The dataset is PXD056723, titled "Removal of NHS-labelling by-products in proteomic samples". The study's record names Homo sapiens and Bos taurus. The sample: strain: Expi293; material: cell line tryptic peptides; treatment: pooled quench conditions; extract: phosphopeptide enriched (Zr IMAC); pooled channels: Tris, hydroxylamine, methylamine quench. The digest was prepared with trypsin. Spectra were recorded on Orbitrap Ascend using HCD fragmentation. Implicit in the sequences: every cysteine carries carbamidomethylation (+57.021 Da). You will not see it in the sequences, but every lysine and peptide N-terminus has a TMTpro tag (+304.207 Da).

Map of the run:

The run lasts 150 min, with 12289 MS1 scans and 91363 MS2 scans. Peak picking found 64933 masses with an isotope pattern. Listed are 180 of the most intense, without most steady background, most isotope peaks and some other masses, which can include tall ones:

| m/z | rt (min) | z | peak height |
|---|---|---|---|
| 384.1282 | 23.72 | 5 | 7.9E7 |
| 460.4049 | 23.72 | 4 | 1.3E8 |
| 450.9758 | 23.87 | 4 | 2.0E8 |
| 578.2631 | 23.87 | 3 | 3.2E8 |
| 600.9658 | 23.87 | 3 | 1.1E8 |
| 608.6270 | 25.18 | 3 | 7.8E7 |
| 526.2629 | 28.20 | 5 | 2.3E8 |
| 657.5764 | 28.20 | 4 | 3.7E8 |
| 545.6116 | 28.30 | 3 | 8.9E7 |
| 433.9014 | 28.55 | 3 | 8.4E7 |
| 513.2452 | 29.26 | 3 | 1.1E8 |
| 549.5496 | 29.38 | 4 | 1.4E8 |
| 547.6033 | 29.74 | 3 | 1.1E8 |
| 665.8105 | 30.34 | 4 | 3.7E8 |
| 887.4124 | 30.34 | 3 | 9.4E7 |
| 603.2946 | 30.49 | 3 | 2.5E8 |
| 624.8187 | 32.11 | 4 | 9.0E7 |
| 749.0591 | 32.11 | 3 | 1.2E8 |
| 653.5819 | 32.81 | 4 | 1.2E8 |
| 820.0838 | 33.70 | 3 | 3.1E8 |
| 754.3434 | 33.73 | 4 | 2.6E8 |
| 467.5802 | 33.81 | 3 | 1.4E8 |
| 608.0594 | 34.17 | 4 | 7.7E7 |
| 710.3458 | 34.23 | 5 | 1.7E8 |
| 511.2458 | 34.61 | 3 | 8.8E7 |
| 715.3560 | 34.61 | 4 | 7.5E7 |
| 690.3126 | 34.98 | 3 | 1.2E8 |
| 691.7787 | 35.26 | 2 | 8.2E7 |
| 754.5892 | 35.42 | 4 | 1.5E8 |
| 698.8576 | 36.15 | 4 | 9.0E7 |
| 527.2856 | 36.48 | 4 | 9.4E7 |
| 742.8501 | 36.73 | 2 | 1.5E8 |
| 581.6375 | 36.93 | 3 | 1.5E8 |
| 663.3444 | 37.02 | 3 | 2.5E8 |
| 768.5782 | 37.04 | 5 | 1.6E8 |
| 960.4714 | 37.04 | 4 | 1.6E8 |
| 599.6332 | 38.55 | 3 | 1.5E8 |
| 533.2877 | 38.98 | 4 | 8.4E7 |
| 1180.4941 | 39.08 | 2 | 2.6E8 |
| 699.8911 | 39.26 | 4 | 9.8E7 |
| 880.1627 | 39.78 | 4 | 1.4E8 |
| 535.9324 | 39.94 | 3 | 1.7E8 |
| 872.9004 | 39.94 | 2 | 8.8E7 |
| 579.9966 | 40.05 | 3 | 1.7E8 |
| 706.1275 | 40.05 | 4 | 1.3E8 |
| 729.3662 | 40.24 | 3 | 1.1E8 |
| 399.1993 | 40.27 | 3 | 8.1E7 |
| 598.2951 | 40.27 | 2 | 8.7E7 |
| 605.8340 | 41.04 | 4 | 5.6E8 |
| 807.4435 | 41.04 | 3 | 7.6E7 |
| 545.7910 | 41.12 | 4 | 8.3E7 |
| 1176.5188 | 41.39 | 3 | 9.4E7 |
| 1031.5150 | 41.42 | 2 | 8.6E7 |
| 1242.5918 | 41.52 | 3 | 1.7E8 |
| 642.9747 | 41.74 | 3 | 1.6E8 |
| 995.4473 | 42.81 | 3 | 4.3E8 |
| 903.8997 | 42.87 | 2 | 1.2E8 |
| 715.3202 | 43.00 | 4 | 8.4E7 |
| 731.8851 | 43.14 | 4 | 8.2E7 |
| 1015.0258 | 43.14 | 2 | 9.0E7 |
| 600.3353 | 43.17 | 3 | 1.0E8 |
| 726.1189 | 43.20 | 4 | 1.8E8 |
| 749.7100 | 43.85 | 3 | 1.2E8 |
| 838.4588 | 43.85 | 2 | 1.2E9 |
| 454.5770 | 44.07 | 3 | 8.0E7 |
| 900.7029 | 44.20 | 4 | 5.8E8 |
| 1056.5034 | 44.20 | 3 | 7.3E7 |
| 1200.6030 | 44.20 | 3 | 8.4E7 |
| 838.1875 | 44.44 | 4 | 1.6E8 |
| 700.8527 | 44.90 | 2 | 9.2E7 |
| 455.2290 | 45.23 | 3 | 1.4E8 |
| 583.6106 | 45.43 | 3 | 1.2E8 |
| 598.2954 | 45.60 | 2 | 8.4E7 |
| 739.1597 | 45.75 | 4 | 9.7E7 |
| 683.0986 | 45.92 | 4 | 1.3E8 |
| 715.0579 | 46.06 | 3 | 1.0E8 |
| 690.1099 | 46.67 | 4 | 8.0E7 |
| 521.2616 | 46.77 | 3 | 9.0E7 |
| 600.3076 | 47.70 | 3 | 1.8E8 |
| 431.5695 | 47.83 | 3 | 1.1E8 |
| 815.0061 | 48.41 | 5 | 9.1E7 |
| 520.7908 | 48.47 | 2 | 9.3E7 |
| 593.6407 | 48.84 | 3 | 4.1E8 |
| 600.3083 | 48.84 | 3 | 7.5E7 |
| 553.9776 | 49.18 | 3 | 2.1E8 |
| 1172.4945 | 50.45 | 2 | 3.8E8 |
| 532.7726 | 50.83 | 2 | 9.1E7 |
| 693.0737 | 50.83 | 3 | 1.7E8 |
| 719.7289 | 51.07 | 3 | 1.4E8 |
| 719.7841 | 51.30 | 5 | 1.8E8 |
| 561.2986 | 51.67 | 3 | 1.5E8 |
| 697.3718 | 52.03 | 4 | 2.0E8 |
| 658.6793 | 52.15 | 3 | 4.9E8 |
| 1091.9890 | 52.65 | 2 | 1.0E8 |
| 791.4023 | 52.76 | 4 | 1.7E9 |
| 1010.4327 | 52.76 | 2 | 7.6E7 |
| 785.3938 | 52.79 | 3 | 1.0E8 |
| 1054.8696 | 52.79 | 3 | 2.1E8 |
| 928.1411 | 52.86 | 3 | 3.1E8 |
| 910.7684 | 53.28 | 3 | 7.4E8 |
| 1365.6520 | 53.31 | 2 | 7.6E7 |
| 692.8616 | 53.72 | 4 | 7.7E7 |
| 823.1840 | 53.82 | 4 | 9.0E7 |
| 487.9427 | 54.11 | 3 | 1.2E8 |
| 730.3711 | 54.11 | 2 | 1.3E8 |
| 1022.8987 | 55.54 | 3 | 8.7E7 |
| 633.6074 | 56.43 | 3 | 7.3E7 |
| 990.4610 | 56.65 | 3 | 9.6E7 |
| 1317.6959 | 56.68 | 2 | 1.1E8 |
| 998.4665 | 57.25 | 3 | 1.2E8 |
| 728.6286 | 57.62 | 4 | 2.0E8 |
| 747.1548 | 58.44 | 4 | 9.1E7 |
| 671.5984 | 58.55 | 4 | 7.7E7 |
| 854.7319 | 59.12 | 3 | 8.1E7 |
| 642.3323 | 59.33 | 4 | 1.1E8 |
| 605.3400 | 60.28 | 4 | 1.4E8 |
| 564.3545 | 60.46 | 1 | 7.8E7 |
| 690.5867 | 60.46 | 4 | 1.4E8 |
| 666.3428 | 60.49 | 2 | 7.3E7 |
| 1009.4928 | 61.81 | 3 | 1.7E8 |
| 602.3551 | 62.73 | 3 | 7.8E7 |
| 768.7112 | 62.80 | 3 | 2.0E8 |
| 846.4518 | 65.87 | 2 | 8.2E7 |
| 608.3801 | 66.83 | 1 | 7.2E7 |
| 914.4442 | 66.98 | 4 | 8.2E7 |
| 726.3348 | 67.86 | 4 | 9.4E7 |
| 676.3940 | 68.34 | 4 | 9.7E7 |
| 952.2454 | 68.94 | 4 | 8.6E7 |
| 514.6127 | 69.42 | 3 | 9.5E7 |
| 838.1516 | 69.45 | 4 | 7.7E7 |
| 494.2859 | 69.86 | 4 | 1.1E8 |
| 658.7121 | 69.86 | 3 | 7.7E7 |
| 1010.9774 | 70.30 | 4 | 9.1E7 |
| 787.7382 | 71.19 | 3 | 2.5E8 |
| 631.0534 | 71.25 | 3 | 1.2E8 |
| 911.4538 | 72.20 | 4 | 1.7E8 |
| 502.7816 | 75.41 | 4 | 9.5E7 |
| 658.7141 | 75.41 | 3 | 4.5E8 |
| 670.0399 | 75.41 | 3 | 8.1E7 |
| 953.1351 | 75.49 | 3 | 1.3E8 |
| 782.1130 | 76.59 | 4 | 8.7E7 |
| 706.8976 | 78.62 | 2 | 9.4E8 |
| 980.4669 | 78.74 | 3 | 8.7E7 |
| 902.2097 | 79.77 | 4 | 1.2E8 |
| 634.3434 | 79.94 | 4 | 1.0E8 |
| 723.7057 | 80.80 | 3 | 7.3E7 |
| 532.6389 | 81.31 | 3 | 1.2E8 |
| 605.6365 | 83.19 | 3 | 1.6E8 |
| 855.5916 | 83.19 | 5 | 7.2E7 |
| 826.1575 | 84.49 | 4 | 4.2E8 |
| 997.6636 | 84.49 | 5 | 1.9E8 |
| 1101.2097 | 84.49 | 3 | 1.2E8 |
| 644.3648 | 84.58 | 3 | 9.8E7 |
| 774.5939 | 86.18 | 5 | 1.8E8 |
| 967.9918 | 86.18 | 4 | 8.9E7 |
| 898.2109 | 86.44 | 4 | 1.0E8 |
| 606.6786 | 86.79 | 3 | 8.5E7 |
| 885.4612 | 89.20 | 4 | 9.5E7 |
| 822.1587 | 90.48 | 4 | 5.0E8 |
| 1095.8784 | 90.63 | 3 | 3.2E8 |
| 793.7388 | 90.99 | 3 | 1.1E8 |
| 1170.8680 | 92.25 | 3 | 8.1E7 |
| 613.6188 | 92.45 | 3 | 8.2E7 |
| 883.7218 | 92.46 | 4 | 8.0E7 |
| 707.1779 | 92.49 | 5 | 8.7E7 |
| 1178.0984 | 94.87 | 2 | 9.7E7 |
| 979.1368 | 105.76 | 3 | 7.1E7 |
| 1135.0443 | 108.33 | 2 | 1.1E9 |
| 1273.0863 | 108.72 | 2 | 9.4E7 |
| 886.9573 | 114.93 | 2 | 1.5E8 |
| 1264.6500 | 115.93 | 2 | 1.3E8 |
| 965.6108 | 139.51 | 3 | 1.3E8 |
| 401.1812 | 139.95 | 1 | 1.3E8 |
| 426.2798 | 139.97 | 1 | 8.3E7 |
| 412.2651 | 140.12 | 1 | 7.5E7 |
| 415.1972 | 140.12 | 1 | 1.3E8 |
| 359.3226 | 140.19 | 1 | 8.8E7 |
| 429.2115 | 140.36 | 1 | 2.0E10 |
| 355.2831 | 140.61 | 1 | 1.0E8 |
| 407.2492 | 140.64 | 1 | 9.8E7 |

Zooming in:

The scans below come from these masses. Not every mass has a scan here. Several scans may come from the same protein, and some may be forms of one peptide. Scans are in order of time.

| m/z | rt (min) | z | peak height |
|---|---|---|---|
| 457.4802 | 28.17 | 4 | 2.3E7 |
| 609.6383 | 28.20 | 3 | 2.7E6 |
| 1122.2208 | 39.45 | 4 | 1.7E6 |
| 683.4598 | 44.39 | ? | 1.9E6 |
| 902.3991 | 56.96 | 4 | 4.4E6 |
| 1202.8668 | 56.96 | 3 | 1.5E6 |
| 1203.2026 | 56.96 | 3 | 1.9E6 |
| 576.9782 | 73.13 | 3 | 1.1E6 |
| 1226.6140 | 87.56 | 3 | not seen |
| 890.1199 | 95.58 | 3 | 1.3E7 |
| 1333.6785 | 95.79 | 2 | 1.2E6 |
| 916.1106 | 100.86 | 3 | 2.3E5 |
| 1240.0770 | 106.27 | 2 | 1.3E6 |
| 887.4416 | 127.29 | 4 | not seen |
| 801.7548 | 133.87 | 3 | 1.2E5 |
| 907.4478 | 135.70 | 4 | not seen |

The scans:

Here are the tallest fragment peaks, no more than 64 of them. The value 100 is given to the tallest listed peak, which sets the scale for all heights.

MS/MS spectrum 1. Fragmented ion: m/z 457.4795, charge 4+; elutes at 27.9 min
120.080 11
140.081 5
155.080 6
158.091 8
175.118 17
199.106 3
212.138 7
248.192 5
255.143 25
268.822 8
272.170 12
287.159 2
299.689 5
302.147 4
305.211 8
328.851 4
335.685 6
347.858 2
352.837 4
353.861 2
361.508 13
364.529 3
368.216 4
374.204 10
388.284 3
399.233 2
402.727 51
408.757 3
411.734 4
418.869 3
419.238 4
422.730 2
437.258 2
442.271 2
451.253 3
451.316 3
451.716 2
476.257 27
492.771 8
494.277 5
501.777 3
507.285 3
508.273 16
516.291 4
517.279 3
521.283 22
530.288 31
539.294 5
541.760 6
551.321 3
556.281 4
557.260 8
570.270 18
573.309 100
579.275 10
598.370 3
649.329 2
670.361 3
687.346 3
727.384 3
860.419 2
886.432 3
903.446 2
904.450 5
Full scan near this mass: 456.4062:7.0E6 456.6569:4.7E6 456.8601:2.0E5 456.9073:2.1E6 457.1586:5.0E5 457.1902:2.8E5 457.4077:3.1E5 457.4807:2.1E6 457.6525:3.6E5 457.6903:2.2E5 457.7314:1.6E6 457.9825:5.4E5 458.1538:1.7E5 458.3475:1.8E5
First choice: HRHS(+79.97)PTGPPGFPR
ID confidence: confident
Ions assigned: 573.309 y5, 402.727 b4-H3PO4 2+, 530.288 b7-H3PO4 2+, 476.257 y4, 255.143 y2-NH3, 570.270 b7-H2O 2+, 175.118 y1, 272.170 y2, 120.080 immonium F, 579.275 b7 2+, 158.091 y1-NH3, 305.211 tag ion, 155.080 int. GP, 335.685 y6 2+, 541.760 b6-H2O 2+, 299.689 b2 2+, 368.216 b3 2+, 556.281 y5-NH3, 419.238 y3, 302.147 int. PGF, 501.777 b6-H3PO4 2+, 418.869 b8 3+, 199.106 int. PT, 727.384 y7, 598.370 b2, 670.361 y6, 451.253 b5-H3PO4 2+, 442.271 b1, 287.159 y5 2+, 451.716 b4 2+

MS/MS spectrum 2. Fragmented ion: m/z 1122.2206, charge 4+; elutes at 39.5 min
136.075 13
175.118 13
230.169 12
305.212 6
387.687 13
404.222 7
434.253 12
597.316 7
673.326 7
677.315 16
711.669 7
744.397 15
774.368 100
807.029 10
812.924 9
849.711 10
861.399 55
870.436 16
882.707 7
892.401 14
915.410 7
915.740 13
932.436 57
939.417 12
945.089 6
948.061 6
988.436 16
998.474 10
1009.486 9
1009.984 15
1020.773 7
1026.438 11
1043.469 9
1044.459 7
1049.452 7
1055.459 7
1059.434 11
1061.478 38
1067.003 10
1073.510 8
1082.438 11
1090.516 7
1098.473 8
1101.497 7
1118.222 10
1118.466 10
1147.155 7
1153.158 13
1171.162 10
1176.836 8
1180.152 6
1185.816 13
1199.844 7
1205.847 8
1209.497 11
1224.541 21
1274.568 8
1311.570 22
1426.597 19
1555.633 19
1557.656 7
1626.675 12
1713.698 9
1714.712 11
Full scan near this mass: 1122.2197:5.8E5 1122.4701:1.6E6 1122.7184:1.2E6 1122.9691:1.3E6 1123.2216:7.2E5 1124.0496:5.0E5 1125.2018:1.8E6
First choice: EYGSQEGKHDYDDS(+79.97)SEEQSAEDSYEASPGSETQR
ID confidence: tentative
Alternative assignments: EYGSQEGKHDYDDSS(+79.97)EEQSAEDSYEASPGSETQR, tentative; EYGSQEGKHDYDDSSEEQS(+79.97)AEDSYEASPGSETQR, doubtful
Ions assigned, taking the likeliest candidate: 774.368 y7, 932.436 y9, 861.399 y8, 1061.478 y10, 1311.570 y12, 1224.541 y11, 1555.633 y14, 1426.597 y13, 870.436 b10 2+, 677.315 y6, 744.397 b8 2+, 1009.984 b12 2+ isotope, 136.075 immonium Y, 175.118 y1, 387.687 y7 2+, 434.253 b1, 1626.675 y15, 1714.712 y16 isotope, 1067.003 b13 2+, 998.474 b6, 1009.486 b12 2+, 1043.469 y10-H2O, 1713.698 y16, 812.924 b9 2+, 711.669 b13 3+, 404.222 y3, 1101.497 b14-H3PO4 2+, 597.316 b2, 915.410 y9-NH3, 673.326 b12 3+, 1044.459 y10-NH3, 305.212 tag ion

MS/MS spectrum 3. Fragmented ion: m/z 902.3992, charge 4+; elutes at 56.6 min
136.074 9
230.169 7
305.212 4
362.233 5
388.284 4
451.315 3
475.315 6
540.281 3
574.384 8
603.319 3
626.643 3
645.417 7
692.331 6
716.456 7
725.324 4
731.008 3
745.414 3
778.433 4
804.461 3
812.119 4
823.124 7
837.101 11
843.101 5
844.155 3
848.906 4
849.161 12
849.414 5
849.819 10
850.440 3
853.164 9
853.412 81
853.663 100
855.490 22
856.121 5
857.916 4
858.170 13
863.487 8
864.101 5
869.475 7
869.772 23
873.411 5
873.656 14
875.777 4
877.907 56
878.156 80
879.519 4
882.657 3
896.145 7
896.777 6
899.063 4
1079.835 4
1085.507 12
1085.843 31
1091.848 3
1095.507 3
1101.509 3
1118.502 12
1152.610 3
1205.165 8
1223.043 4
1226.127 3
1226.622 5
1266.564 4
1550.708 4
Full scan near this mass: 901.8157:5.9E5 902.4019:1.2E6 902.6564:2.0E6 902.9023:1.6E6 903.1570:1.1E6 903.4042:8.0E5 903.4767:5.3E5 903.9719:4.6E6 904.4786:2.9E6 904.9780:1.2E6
First choice: GLVAAYSGES(+79.97)DS(+79.97)EEEQERGGPEREEK
ID confidence: leaning
Alternative assignments: GLVAAYS(+79.97)GESDS(+79.97)EEEQERGGPEREEK, doubtful
Ions assigned, taking the likeliest candidate: 878.156 precursor-H3PO4 4+ isotope, 877.907 precursor-H3PO4 4+, 136.074 immonium Y, 574.384 b3, 716.456 b5, 645.417 b4, 475.315 b2, 362.233 b1, 305.212 tag ion, 879.519 b6, 603.319 y8 2+, 540.281 y11 3+, 1095.507 y16-H3PO4 2+, 1152.610 b9, 451.315 y1

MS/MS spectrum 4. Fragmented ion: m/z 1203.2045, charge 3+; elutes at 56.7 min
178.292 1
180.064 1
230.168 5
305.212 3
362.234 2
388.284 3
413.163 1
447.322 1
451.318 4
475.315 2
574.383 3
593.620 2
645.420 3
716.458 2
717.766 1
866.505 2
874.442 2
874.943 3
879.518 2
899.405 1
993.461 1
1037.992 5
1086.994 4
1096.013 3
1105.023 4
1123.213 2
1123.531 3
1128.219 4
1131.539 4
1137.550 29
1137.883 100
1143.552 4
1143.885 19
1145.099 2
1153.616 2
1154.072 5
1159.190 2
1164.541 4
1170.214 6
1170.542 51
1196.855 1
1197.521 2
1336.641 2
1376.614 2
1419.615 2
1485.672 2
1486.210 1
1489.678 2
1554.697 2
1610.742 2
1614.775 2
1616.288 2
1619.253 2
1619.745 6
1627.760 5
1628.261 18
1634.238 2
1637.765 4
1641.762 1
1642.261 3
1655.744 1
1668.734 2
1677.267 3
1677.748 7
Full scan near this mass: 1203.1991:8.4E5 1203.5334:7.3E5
First choice: GLVAAYS(+79.97)GESDS(+79.97)EEEQERGGPEREEK selected as M+1
ID confidence: leaning
Alternative assignments: GLVAAYSGES(+79.97)DS(+79.97)EEEQERGGPEREEK selected as M+1, doubtful
Ions assigned, taking the likeliest candidate: 1170.542 precursor-H3PO4 3+ isotope, 1170.214 precursor-H3PO4 3+, 1037.992 y15-H3PO4 2+, 1086.994 y15 2+, 451.318 y1, 305.212 tag ion, 645.420 b4, 574.383 b3, 874.943 y12 2+ isotope, 475.315 b2, 716.458 b5, 362.234 b1, 879.518 b6, 874.442 y12 2+, 447.322 a2, 1196.855 precursor-H2O 3+

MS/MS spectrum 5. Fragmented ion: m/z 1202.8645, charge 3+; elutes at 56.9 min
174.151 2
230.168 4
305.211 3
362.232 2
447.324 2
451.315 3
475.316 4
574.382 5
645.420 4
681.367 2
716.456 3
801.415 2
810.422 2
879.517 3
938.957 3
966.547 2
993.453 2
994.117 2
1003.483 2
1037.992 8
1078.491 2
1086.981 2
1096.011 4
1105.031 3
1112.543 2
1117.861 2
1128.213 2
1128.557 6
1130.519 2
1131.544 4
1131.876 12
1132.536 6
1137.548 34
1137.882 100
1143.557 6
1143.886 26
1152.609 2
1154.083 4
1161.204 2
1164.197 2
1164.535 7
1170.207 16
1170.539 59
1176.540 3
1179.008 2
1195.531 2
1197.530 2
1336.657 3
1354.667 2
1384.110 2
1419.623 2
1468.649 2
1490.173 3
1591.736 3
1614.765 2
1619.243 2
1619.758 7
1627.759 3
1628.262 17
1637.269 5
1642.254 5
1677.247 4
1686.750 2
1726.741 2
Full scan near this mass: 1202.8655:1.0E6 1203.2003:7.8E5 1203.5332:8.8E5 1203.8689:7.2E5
First choice: GLVAAYSGES(+79.97)DS(+79.97)EEEQERGGPEREEK
ID confidence: confident
Ions assigned: 1170.539 precursor-H3PO4 3+ isotope, 1170.207 precursor-H3PO4 3+, 1037.992 y15-H3PO4 2+, 574.382 b3, 645.420 b4, 475.316 b2, 1336.657 b11-H3PO4, 451.315 y1, 305.211 tag ion, 716.456 b5, 938.957 y13 2+, 879.517 b6, 681.367 y9 2+, 362.232 b1, 1152.609 b9, 1003.483 y14 2+, 1086.981 y15 2+, 447.324 a2, 1179.008 y17-H3PO4 2+, 966.547 b7

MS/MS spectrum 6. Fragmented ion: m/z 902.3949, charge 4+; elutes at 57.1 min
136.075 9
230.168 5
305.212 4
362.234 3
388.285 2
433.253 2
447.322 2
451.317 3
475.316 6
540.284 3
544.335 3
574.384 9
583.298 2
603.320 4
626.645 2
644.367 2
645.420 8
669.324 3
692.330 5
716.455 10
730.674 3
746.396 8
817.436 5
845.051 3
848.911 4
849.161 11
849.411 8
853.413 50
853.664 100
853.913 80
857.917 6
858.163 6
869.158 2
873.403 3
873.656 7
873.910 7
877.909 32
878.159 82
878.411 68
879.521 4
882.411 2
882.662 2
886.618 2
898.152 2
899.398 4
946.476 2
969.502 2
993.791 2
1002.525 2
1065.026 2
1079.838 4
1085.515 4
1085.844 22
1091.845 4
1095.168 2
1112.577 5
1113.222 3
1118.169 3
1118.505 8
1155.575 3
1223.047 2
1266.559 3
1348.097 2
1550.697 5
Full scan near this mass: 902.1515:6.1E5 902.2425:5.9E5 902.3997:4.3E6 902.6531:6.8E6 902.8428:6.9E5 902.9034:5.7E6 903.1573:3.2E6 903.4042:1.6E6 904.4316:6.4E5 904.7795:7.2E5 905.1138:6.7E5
First choice: GLVAAYS(+79.97)GESDS(+79.97)EEEQERGGPEREEK
ID confidence: doubtful
Alternative assignments: GLVAAYS(+79.97)GES(+79.97)DSEEEQERGGPEREEK, doubtful; GLVAAYSGES(+79.97)DS(+79.97)EEEQERGGPEREEK, doubtful; GLVAAY(+79.97)S(+79.97)GESDSEEEQERGGPEREEK, doubtful
Ions assigned, taking the likeliest candidate: 878.159 precursor-H3PO4 4+ isotope, 878.411 precursor-H3PO4 4+ 2nd isotope, 877.909 precursor-H3PO4 4+, 716.455 b5, 574.384 b3, 136.075 immonium Y, 645.420 b4, 475.316 b2, 305.212 tag ion, 603.320 y8 2+, 879.521 b6, 540.284 y11 3+, 362.234 b1, 451.317 y1, 669.324 y14 3+, 583.298 y12 3+, 433.253 y4 2+, 898.152 precursor-NH3 4+, 447.322 a2

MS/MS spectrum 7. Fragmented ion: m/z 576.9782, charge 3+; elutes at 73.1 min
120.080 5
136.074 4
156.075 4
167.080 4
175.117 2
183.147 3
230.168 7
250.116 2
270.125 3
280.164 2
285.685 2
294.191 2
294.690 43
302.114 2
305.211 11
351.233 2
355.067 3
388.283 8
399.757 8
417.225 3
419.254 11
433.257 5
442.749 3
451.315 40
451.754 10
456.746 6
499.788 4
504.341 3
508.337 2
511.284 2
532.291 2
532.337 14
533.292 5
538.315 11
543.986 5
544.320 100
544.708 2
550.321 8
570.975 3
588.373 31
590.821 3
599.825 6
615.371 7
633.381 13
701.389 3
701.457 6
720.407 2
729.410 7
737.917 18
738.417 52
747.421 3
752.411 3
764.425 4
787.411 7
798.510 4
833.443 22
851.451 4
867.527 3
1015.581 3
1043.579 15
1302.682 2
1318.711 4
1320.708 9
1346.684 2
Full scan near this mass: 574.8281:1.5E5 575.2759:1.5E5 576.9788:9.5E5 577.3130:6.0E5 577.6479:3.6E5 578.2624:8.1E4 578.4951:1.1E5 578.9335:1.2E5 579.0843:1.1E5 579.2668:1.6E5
First choice: NLTMS(+79.97)PLHK
ID confidence: confident
Ions assigned: 544.320 precursor-H3PO4 3+, 294.690 y2 2+, 451.315 y1, 588.373 y2, 833.443 b5-H3PO4, 1043.579 b7-H3PO4, 532.337 b2, 633.381 b3, 305.211 tag ion, 419.254 b1, 399.757 y4 2+, 615.371 b3-H2O, 701.457 y3, 798.510 y4, 764.425 b4, 499.788 y6-H3PO4 2+, 867.527 y5-H3PO4, 504.341 a2, 570.975 precursor-H2O 3+, 590.821 b8-H3PO4 2+, 351.233 y3 2+

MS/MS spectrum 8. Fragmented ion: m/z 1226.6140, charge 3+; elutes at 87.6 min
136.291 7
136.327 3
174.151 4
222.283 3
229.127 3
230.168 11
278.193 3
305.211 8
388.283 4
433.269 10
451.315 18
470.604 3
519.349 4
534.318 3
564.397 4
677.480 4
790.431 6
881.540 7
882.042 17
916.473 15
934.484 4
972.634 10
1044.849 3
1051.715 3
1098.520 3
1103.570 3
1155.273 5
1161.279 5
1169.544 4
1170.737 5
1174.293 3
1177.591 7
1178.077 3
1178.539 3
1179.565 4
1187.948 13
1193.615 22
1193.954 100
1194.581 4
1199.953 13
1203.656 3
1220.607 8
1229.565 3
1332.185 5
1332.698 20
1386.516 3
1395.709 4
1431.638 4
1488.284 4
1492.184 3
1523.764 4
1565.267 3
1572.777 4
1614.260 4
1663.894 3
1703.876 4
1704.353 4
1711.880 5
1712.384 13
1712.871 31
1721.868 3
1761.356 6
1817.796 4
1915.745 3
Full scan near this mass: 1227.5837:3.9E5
First choice: QTAGQGS(+79.97)PCEEQEEPRAPVAPTPPTLIK selected as M+1
ID confidence: fairly confident
Ions assigned: 1193.954 precursor-H3PO4 3+ isotope, 1193.615 precursor-H3PO4 3+, 1332.698 y21 2+ isotope, 451.315 y1, 882.042 y14 2+ isotope, 916.473 b7-H3PO4, 433.269 b1, 972.634 y6, 305.211 tag ion, 1220.607 precursor-NH3 3+, 881.540 y14 2+, 790.431 b5, 1332.185 y21 2+, 1170.737 y8, 564.397 y2, 1817.796 b14-H3PO4, 677.480 y3, 1614.260 y27-NH3 2+, 1431.638 b11-H3PO4, 1169.544 b19-H3PO4 2+, 534.318 b2, 1203.656 y19 2+, 1915.745 b14

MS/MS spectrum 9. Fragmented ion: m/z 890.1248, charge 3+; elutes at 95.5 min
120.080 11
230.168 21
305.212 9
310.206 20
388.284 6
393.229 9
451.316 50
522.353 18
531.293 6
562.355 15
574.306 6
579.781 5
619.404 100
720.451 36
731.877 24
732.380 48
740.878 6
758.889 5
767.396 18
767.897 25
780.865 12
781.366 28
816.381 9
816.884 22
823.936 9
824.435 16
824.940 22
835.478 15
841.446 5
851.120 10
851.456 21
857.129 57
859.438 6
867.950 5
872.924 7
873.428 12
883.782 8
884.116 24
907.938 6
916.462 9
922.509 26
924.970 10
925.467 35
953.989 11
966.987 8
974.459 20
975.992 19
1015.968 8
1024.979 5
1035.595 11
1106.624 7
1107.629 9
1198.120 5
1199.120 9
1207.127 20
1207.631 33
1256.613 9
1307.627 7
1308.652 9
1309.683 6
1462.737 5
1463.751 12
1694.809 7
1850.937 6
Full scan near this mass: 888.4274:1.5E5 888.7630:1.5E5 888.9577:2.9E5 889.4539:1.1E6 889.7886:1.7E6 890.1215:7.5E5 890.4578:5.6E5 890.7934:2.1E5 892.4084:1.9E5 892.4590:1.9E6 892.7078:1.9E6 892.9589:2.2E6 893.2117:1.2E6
First choice: TRPGS(+79.97)FQSLSDALSDTPAK selected as M+2
ID confidence: fairly confident
Ions assigned: 619.404 y3, 451.316 y1, 732.380 b11-H3PO4 2+ isotope, 720.451 y4, 925.467 b15-H3PO4 2+ isotope, 781.366 b11 2+ isotope, 922.509 y6, 767.897 b12-H3PO4 2+ isotope, 731.877 b11-H3PO4 2+, 884.116 precursor-NH3 3+ isotope, 824.940 b13-H3PO4 2+ 2nd isotope, 816.884 b12 2+ isotope, 310.206 y3 2+, 522.353 y2, 767.396 b12-H3PO4 2+, 824.435 b13-H3PO4 2+ isotope, 562.355 b2, 835.478 y5, 873.428 b13 2+ isotope, 780.865 b11 2+, 1463.751 b11-H3PO4 isotope, 120.080 immonium F, 1035.595 y7, 924.970 b15-H3PO4 2+, 1107.629 y8 isotope, 816.381 b12 2+, 823.936 b13-H3PO4 2+, 305.212 tag ion, 393.229 b5-H3PO4 2+, 1015.968 b16-NH3 2+, 883.782 precursor-NH3 3+, 1106.624 y8, 872.924 b13 2+, 574.306 b8-H3PO4 2+, 1462.737 b11-H3PO4, 579.781 b7 2+

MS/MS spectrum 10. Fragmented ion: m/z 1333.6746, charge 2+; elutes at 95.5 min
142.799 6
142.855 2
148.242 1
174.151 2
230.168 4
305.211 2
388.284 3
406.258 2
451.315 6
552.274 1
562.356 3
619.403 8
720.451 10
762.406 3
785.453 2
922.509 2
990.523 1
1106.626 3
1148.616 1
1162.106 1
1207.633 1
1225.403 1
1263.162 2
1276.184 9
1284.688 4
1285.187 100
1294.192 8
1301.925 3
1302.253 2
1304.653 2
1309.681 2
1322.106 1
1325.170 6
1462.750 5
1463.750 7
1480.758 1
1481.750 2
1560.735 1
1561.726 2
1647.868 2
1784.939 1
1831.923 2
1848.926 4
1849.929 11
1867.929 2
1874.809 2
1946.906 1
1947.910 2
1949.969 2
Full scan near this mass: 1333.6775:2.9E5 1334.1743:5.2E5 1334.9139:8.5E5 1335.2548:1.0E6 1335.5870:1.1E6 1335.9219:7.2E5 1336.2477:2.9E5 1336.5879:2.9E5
First choice: TRPGS(+79.97)FQSLSDALSDTPAK
ID confidence: tentative
Alternative assignments: TRPGSFQS(+79.97)LSDALSDTPAK, doubtful; TRPGSFQSLS(+79.97)DALSDTPAK, doubtful
Ions assigned, taking the likeliest candidate: 720.451 y4, 619.403 y3, 1463.750 b11-H3PO4 isotope, 1325.170 precursor-NH3 2+, 451.315 y1, 1462.750 b11-H3PO4, 1848.926 b15-H3PO4, 1284.688 precursor-H3PO4 2+, 1106.626 y8, 562.356 b2, 785.453 b5-H3PO4, 305.211 tag ion, 1947.910 b15 isotope, 922.509 y6, 1561.726 b11 isotope, 406.258 b1, 1949.969 b16-H3PO4, 1946.906 b15, 1560.735 b11

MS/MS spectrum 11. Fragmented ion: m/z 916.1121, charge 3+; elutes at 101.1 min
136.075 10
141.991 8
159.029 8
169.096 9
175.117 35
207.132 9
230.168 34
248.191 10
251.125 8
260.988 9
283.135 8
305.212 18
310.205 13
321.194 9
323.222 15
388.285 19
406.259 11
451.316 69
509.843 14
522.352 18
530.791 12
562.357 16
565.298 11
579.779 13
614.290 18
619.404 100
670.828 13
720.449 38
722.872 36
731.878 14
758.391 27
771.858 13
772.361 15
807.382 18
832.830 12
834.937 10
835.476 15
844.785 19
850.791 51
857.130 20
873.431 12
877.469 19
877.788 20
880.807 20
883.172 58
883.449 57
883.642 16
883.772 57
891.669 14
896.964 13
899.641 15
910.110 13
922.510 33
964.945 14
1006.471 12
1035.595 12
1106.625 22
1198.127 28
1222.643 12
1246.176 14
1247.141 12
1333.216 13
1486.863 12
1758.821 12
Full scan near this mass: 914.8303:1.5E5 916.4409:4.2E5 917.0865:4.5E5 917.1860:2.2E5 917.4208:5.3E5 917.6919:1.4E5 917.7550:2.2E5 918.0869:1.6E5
First choice: TRPGS(+79.97)FQS(+79.97)LSDALSDTPAK
ID confidence: confident
Ions assigned: 619.404 y3, 451.316 y1, 883.449 precursor-H3PO4 3+, 720.449 y4, 922.510 y6, 1106.625 y8, 522.352 y2, 807.382 b12-H3PO4 2+, 305.212 tag ion, 614.290 b8-H3PO4 2+, 562.357 b2, 772.361 b11-H3PO4 2+ isotope, 835.476 y5, 964.945 b15-H3PO4 2+, 310.205 y3 2+, 910.110 precursor-H2O 3+, 579.779 b7 2+, 670.828 b9-H3PO4 2+, 771.858 b11-H3PO4 2+, 1035.595 y7, 530.791 b7-H3PO4 2+, 406.259 b1

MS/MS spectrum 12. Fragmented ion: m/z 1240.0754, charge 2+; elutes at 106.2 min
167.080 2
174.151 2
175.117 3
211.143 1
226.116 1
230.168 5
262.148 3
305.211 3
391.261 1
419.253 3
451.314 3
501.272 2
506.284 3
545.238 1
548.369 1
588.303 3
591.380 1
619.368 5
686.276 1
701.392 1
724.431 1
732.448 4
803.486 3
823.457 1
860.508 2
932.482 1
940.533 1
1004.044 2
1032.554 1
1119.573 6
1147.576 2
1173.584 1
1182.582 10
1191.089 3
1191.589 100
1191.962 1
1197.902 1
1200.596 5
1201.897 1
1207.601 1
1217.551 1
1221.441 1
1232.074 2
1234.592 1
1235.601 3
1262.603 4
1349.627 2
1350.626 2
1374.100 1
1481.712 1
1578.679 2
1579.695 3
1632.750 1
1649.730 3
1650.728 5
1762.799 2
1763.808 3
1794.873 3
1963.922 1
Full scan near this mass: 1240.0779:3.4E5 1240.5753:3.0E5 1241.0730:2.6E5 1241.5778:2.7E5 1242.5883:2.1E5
First choice: NSLLAGGDDDTMSVISGIS(+79.97)SR
ID confidence: leaning
Alternative assignments: NSLLAGGDDDTMSVIS(+79.97)GISSR, doubtful; NSLLAGGDDDTMSVISGISS(+79.97)R, doubtful
Ions assigned, taking the likeliest candidate: 1119.573 y11-H3PO4, 1650.728 y17-H3PO4 isotope, 619.368 b3, 732.448 b4, 1262.603 b10, 175.117 y1, 588.303 y6-H3PO4, 1191.089 precursor-H3PO4 2+, 1649.730 y17-H3PO4, 305.211 tag ion, 419.253 b1, 1579.695 y16-H3PO4 isotope, 803.486 b5, 262.148 y2, 1763.808 y18-H3PO4 isotope, 506.284 b2, 860.508 b6, 501.272 y5-H3PO4, 1578.679 y16-H3PO4, 1350.626 y13-H3PO4 isotope, 1349.627 y13-H3PO4, 1762.799 y18-H3PO4, 1147.576 b9, 1032.554 b8, 391.261 a1, 1234.592 y12-H3PO4, 1217.551 y11, 686.276 y6, 701.392 y7-H3PO4

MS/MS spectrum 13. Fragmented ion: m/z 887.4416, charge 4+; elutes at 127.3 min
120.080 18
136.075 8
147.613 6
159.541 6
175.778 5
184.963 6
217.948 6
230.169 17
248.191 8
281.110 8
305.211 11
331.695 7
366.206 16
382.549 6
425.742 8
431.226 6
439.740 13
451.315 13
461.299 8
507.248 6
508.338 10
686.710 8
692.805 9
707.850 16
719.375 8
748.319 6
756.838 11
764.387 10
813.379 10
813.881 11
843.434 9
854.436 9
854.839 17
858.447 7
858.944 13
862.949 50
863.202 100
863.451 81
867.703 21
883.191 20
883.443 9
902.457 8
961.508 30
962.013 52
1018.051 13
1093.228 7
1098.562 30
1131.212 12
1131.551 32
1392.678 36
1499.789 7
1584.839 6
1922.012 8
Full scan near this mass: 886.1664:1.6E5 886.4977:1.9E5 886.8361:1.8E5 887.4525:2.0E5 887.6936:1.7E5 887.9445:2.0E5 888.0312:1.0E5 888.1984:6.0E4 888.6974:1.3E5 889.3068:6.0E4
First choice: SRNS(+79.97)FSSYAQLPKPTSTYSLSSFFR
ID confidence: leaning
Alternative assignments: S(+79.97)RNSFSSYAQLPKPTSTYSLSSFFR, doubtful
Ions assigned, taking the likeliest candidate: 863.202 precursor-H3PO4 4+ isotope, 863.451 precursor-H3PO4 4+ 2nd isotope, 962.013 y14 2+ isotope, 862.949 precursor-H3PO4 4+, 1392.678 y12, 961.508 y14 2+, 883.191 precursor-NH3 4+, 120.080 immonium F, 707.850 b10-H3PO4 2+, 366.206 b4-H3PO4 2+, 439.740 b5-H3PO4 2+, 1018.051 y15 2+, 305.211 tag ion, 756.838 b10 2+, 813.881 b11 2+ isotope, 764.387 b11-H3PO4 2+, 813.379 b11 2+, 883.443 precursor-NH3 4+ isotope, 843.434 y7, 692.805 b9 2+, 1922.012 y14, 136.075 immonium Y, 331.695 b3 2+, 748.319 b10-NH3 2+

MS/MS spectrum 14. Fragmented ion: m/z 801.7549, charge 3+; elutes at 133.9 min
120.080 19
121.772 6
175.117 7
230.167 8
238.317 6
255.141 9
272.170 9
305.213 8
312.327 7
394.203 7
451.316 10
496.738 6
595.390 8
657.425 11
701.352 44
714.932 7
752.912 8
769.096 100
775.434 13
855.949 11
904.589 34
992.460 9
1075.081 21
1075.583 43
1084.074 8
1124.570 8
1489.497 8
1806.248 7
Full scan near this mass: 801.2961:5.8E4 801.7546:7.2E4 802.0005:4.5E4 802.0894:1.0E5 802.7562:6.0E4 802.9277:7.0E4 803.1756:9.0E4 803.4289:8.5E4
First choice: WEQEDRALS(+79.97)PVIPLIPR
ID confidence: fairly confident
Ions assigned: 769.096 precursor-H3PO4 3+, 701.352 b9-H3PO4 2+, 904.589 y8, 855.949 b12-H3PO4 2+, 657.425 y12-H3PO4 2+, 255.141 y2-NH3, 992.460 b5, 272.170 y2, 595.390 y5, 305.213 tag ion, 175.117 y1, 714.932 y13-H3PO4 2+

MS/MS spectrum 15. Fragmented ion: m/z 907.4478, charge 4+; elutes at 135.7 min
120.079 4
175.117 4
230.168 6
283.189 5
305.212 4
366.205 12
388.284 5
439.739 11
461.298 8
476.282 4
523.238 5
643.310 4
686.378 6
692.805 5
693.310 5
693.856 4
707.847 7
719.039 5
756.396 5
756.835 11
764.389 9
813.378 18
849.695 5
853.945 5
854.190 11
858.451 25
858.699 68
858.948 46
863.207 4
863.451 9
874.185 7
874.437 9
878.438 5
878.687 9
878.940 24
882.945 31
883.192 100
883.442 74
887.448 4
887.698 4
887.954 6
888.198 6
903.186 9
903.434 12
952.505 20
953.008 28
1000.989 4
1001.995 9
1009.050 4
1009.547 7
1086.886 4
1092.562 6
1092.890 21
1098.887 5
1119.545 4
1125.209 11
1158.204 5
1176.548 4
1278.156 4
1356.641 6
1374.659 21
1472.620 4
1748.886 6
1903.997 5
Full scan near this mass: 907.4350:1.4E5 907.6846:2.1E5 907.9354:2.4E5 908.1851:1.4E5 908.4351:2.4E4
First choice: S(+79.97)RNSFSSYAQLPKPTSTYS(+79.97)LSSFFR
ID confidence: doubtful
Alternative assignments: SRNS(+79.97)FSSYAQLPKPTSTYS(+79.97)LSSFFR, doubtful; S(+79.97)RNSFSSYAQLPKPTS(+79.97)TYSLSSFFR, doubtful; SRNS(+79.97)FSSYAQLPKPTS(+79.97)TYSLSSFFR, doubtful
Ions assigned, taking the likeliest candidate: 883.192 precursor-H3PO4 4+ isotope, 883.442 precursor-H3PO4 4+ 2nd isotope, 882.945 precursor-H3PO4 4+, 953.008 y14-H3PO4 2+ isotope, 1374.659 y12-H3PO4, 952.505 y14-H3PO4 2+, 813.378 b11 2+, 903.434 precursor-NH3 4+ isotope, 366.205 b4-H3PO4 2+, 756.835 b10 2+, 439.739 b5-H3PO4 2+, 764.389 b11-H3PO4 2+, 903.186 precursor-NH3 4+, 707.847 b10-H3PO4 2+, 1009.547 y15-H3PO4 2+ isotope, 523.238 b6-H2O 2+, 756.396 y6, 1903.997 y14-H3PO4, 693.310 b9 2+ isotope, 719.039 b13 3+, 692.805 b9 2+, 1472.620 y12, 120.079 immonium F, 643.310 y5, 1009.050 y15-H3PO4 2+, 1176.548 y10-H3PO4, 175.117 y1, 305.212 tag ion

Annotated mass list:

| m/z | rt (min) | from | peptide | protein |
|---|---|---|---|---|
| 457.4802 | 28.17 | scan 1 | HRHS(+79.97)PTGPPGFPR | RBM10 |
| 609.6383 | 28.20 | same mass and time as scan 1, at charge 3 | HRHS(+79.97)PTGPPGFPR | RBM10 |
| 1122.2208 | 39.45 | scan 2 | EYGSQEGKHDYDDS(+79.97)SEEQSAEDSYEASPGSETQR (site uncertain) | RBM10 |
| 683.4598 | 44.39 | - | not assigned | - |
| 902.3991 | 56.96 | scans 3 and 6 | GLVAAYSGES(+79.97)DS(+79.97)EEEQERGGPEREEK (site uncertain) | RBM10 |
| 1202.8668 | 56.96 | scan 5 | GLVAAYSGES(+79.97)DS(+79.97)EEEQERGGPEREEK | RBM10 |
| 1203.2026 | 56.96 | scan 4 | GLVAAYS(+79.97)GESDS(+79.97)EEEQERGGPEREEK selected as M+1 (site uncertain) | RBM10 |
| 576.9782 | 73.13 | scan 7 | NLTMS(+79.97)PLHK | KMT2D |
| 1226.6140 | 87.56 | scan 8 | QTAGQGS(+79.97)PCEEQEEPRAPVAPTPPTLIK selected as M+1 | KMT2D |
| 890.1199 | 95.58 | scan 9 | TRPGS(+79.97)FQSLSDALSDTPAK selected as M+2 | VIPAS39 |
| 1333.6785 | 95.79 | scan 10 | TRPGS(+79.97)FQSLSDALSDTPAK (site uncertain) | VIPAS39 |
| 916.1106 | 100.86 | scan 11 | TRPGS(+79.97)FQS(+79.97)LSDALSDTPAK | VIPAS39 |
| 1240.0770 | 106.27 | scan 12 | NSLLAGGDDDTMSVISGIS(+79.97)SR (site uncertain) | STAG2 |
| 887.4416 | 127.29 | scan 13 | SRNS(+79.97)FSSYAQLPKPTSTYSLSSFFR (site uncertain) | VIPAS39 |
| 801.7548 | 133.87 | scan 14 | WEQEDRALS(+79.97)PVIPLIPR | KMT2D |
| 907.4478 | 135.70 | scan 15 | S(+79.97)RNSFSSYAQLPKPTSTYS(+79.97)LSSFFR (only a guess) | VIPAS39, if the peptide is right |

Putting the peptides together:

- Scans 1, 2, 3, 4, 5 and 6: 3 peptides of RNA-binding protein 10 (RBM10, P98175). These scans cover residues 47-80, 86-98 and 727-752 of its 930 residues.
- Scans 7, 8 and 14: 3 peptides of Histone-lysine N-methyltransferase 2D (KMT2D, O14686). These scans cover residues 1174-1201, 1602-1610 and 4730-4746 of its 5537 residues.
- Scans 9, 10, 11 and 13: 2 peptides of Spermatogenesis-defective protein 39 homolog (VIPAS39, Q9H9C1). These scans cover residues 90-114 and 117-135 of its 493 residues. Scan 15 may belong here too.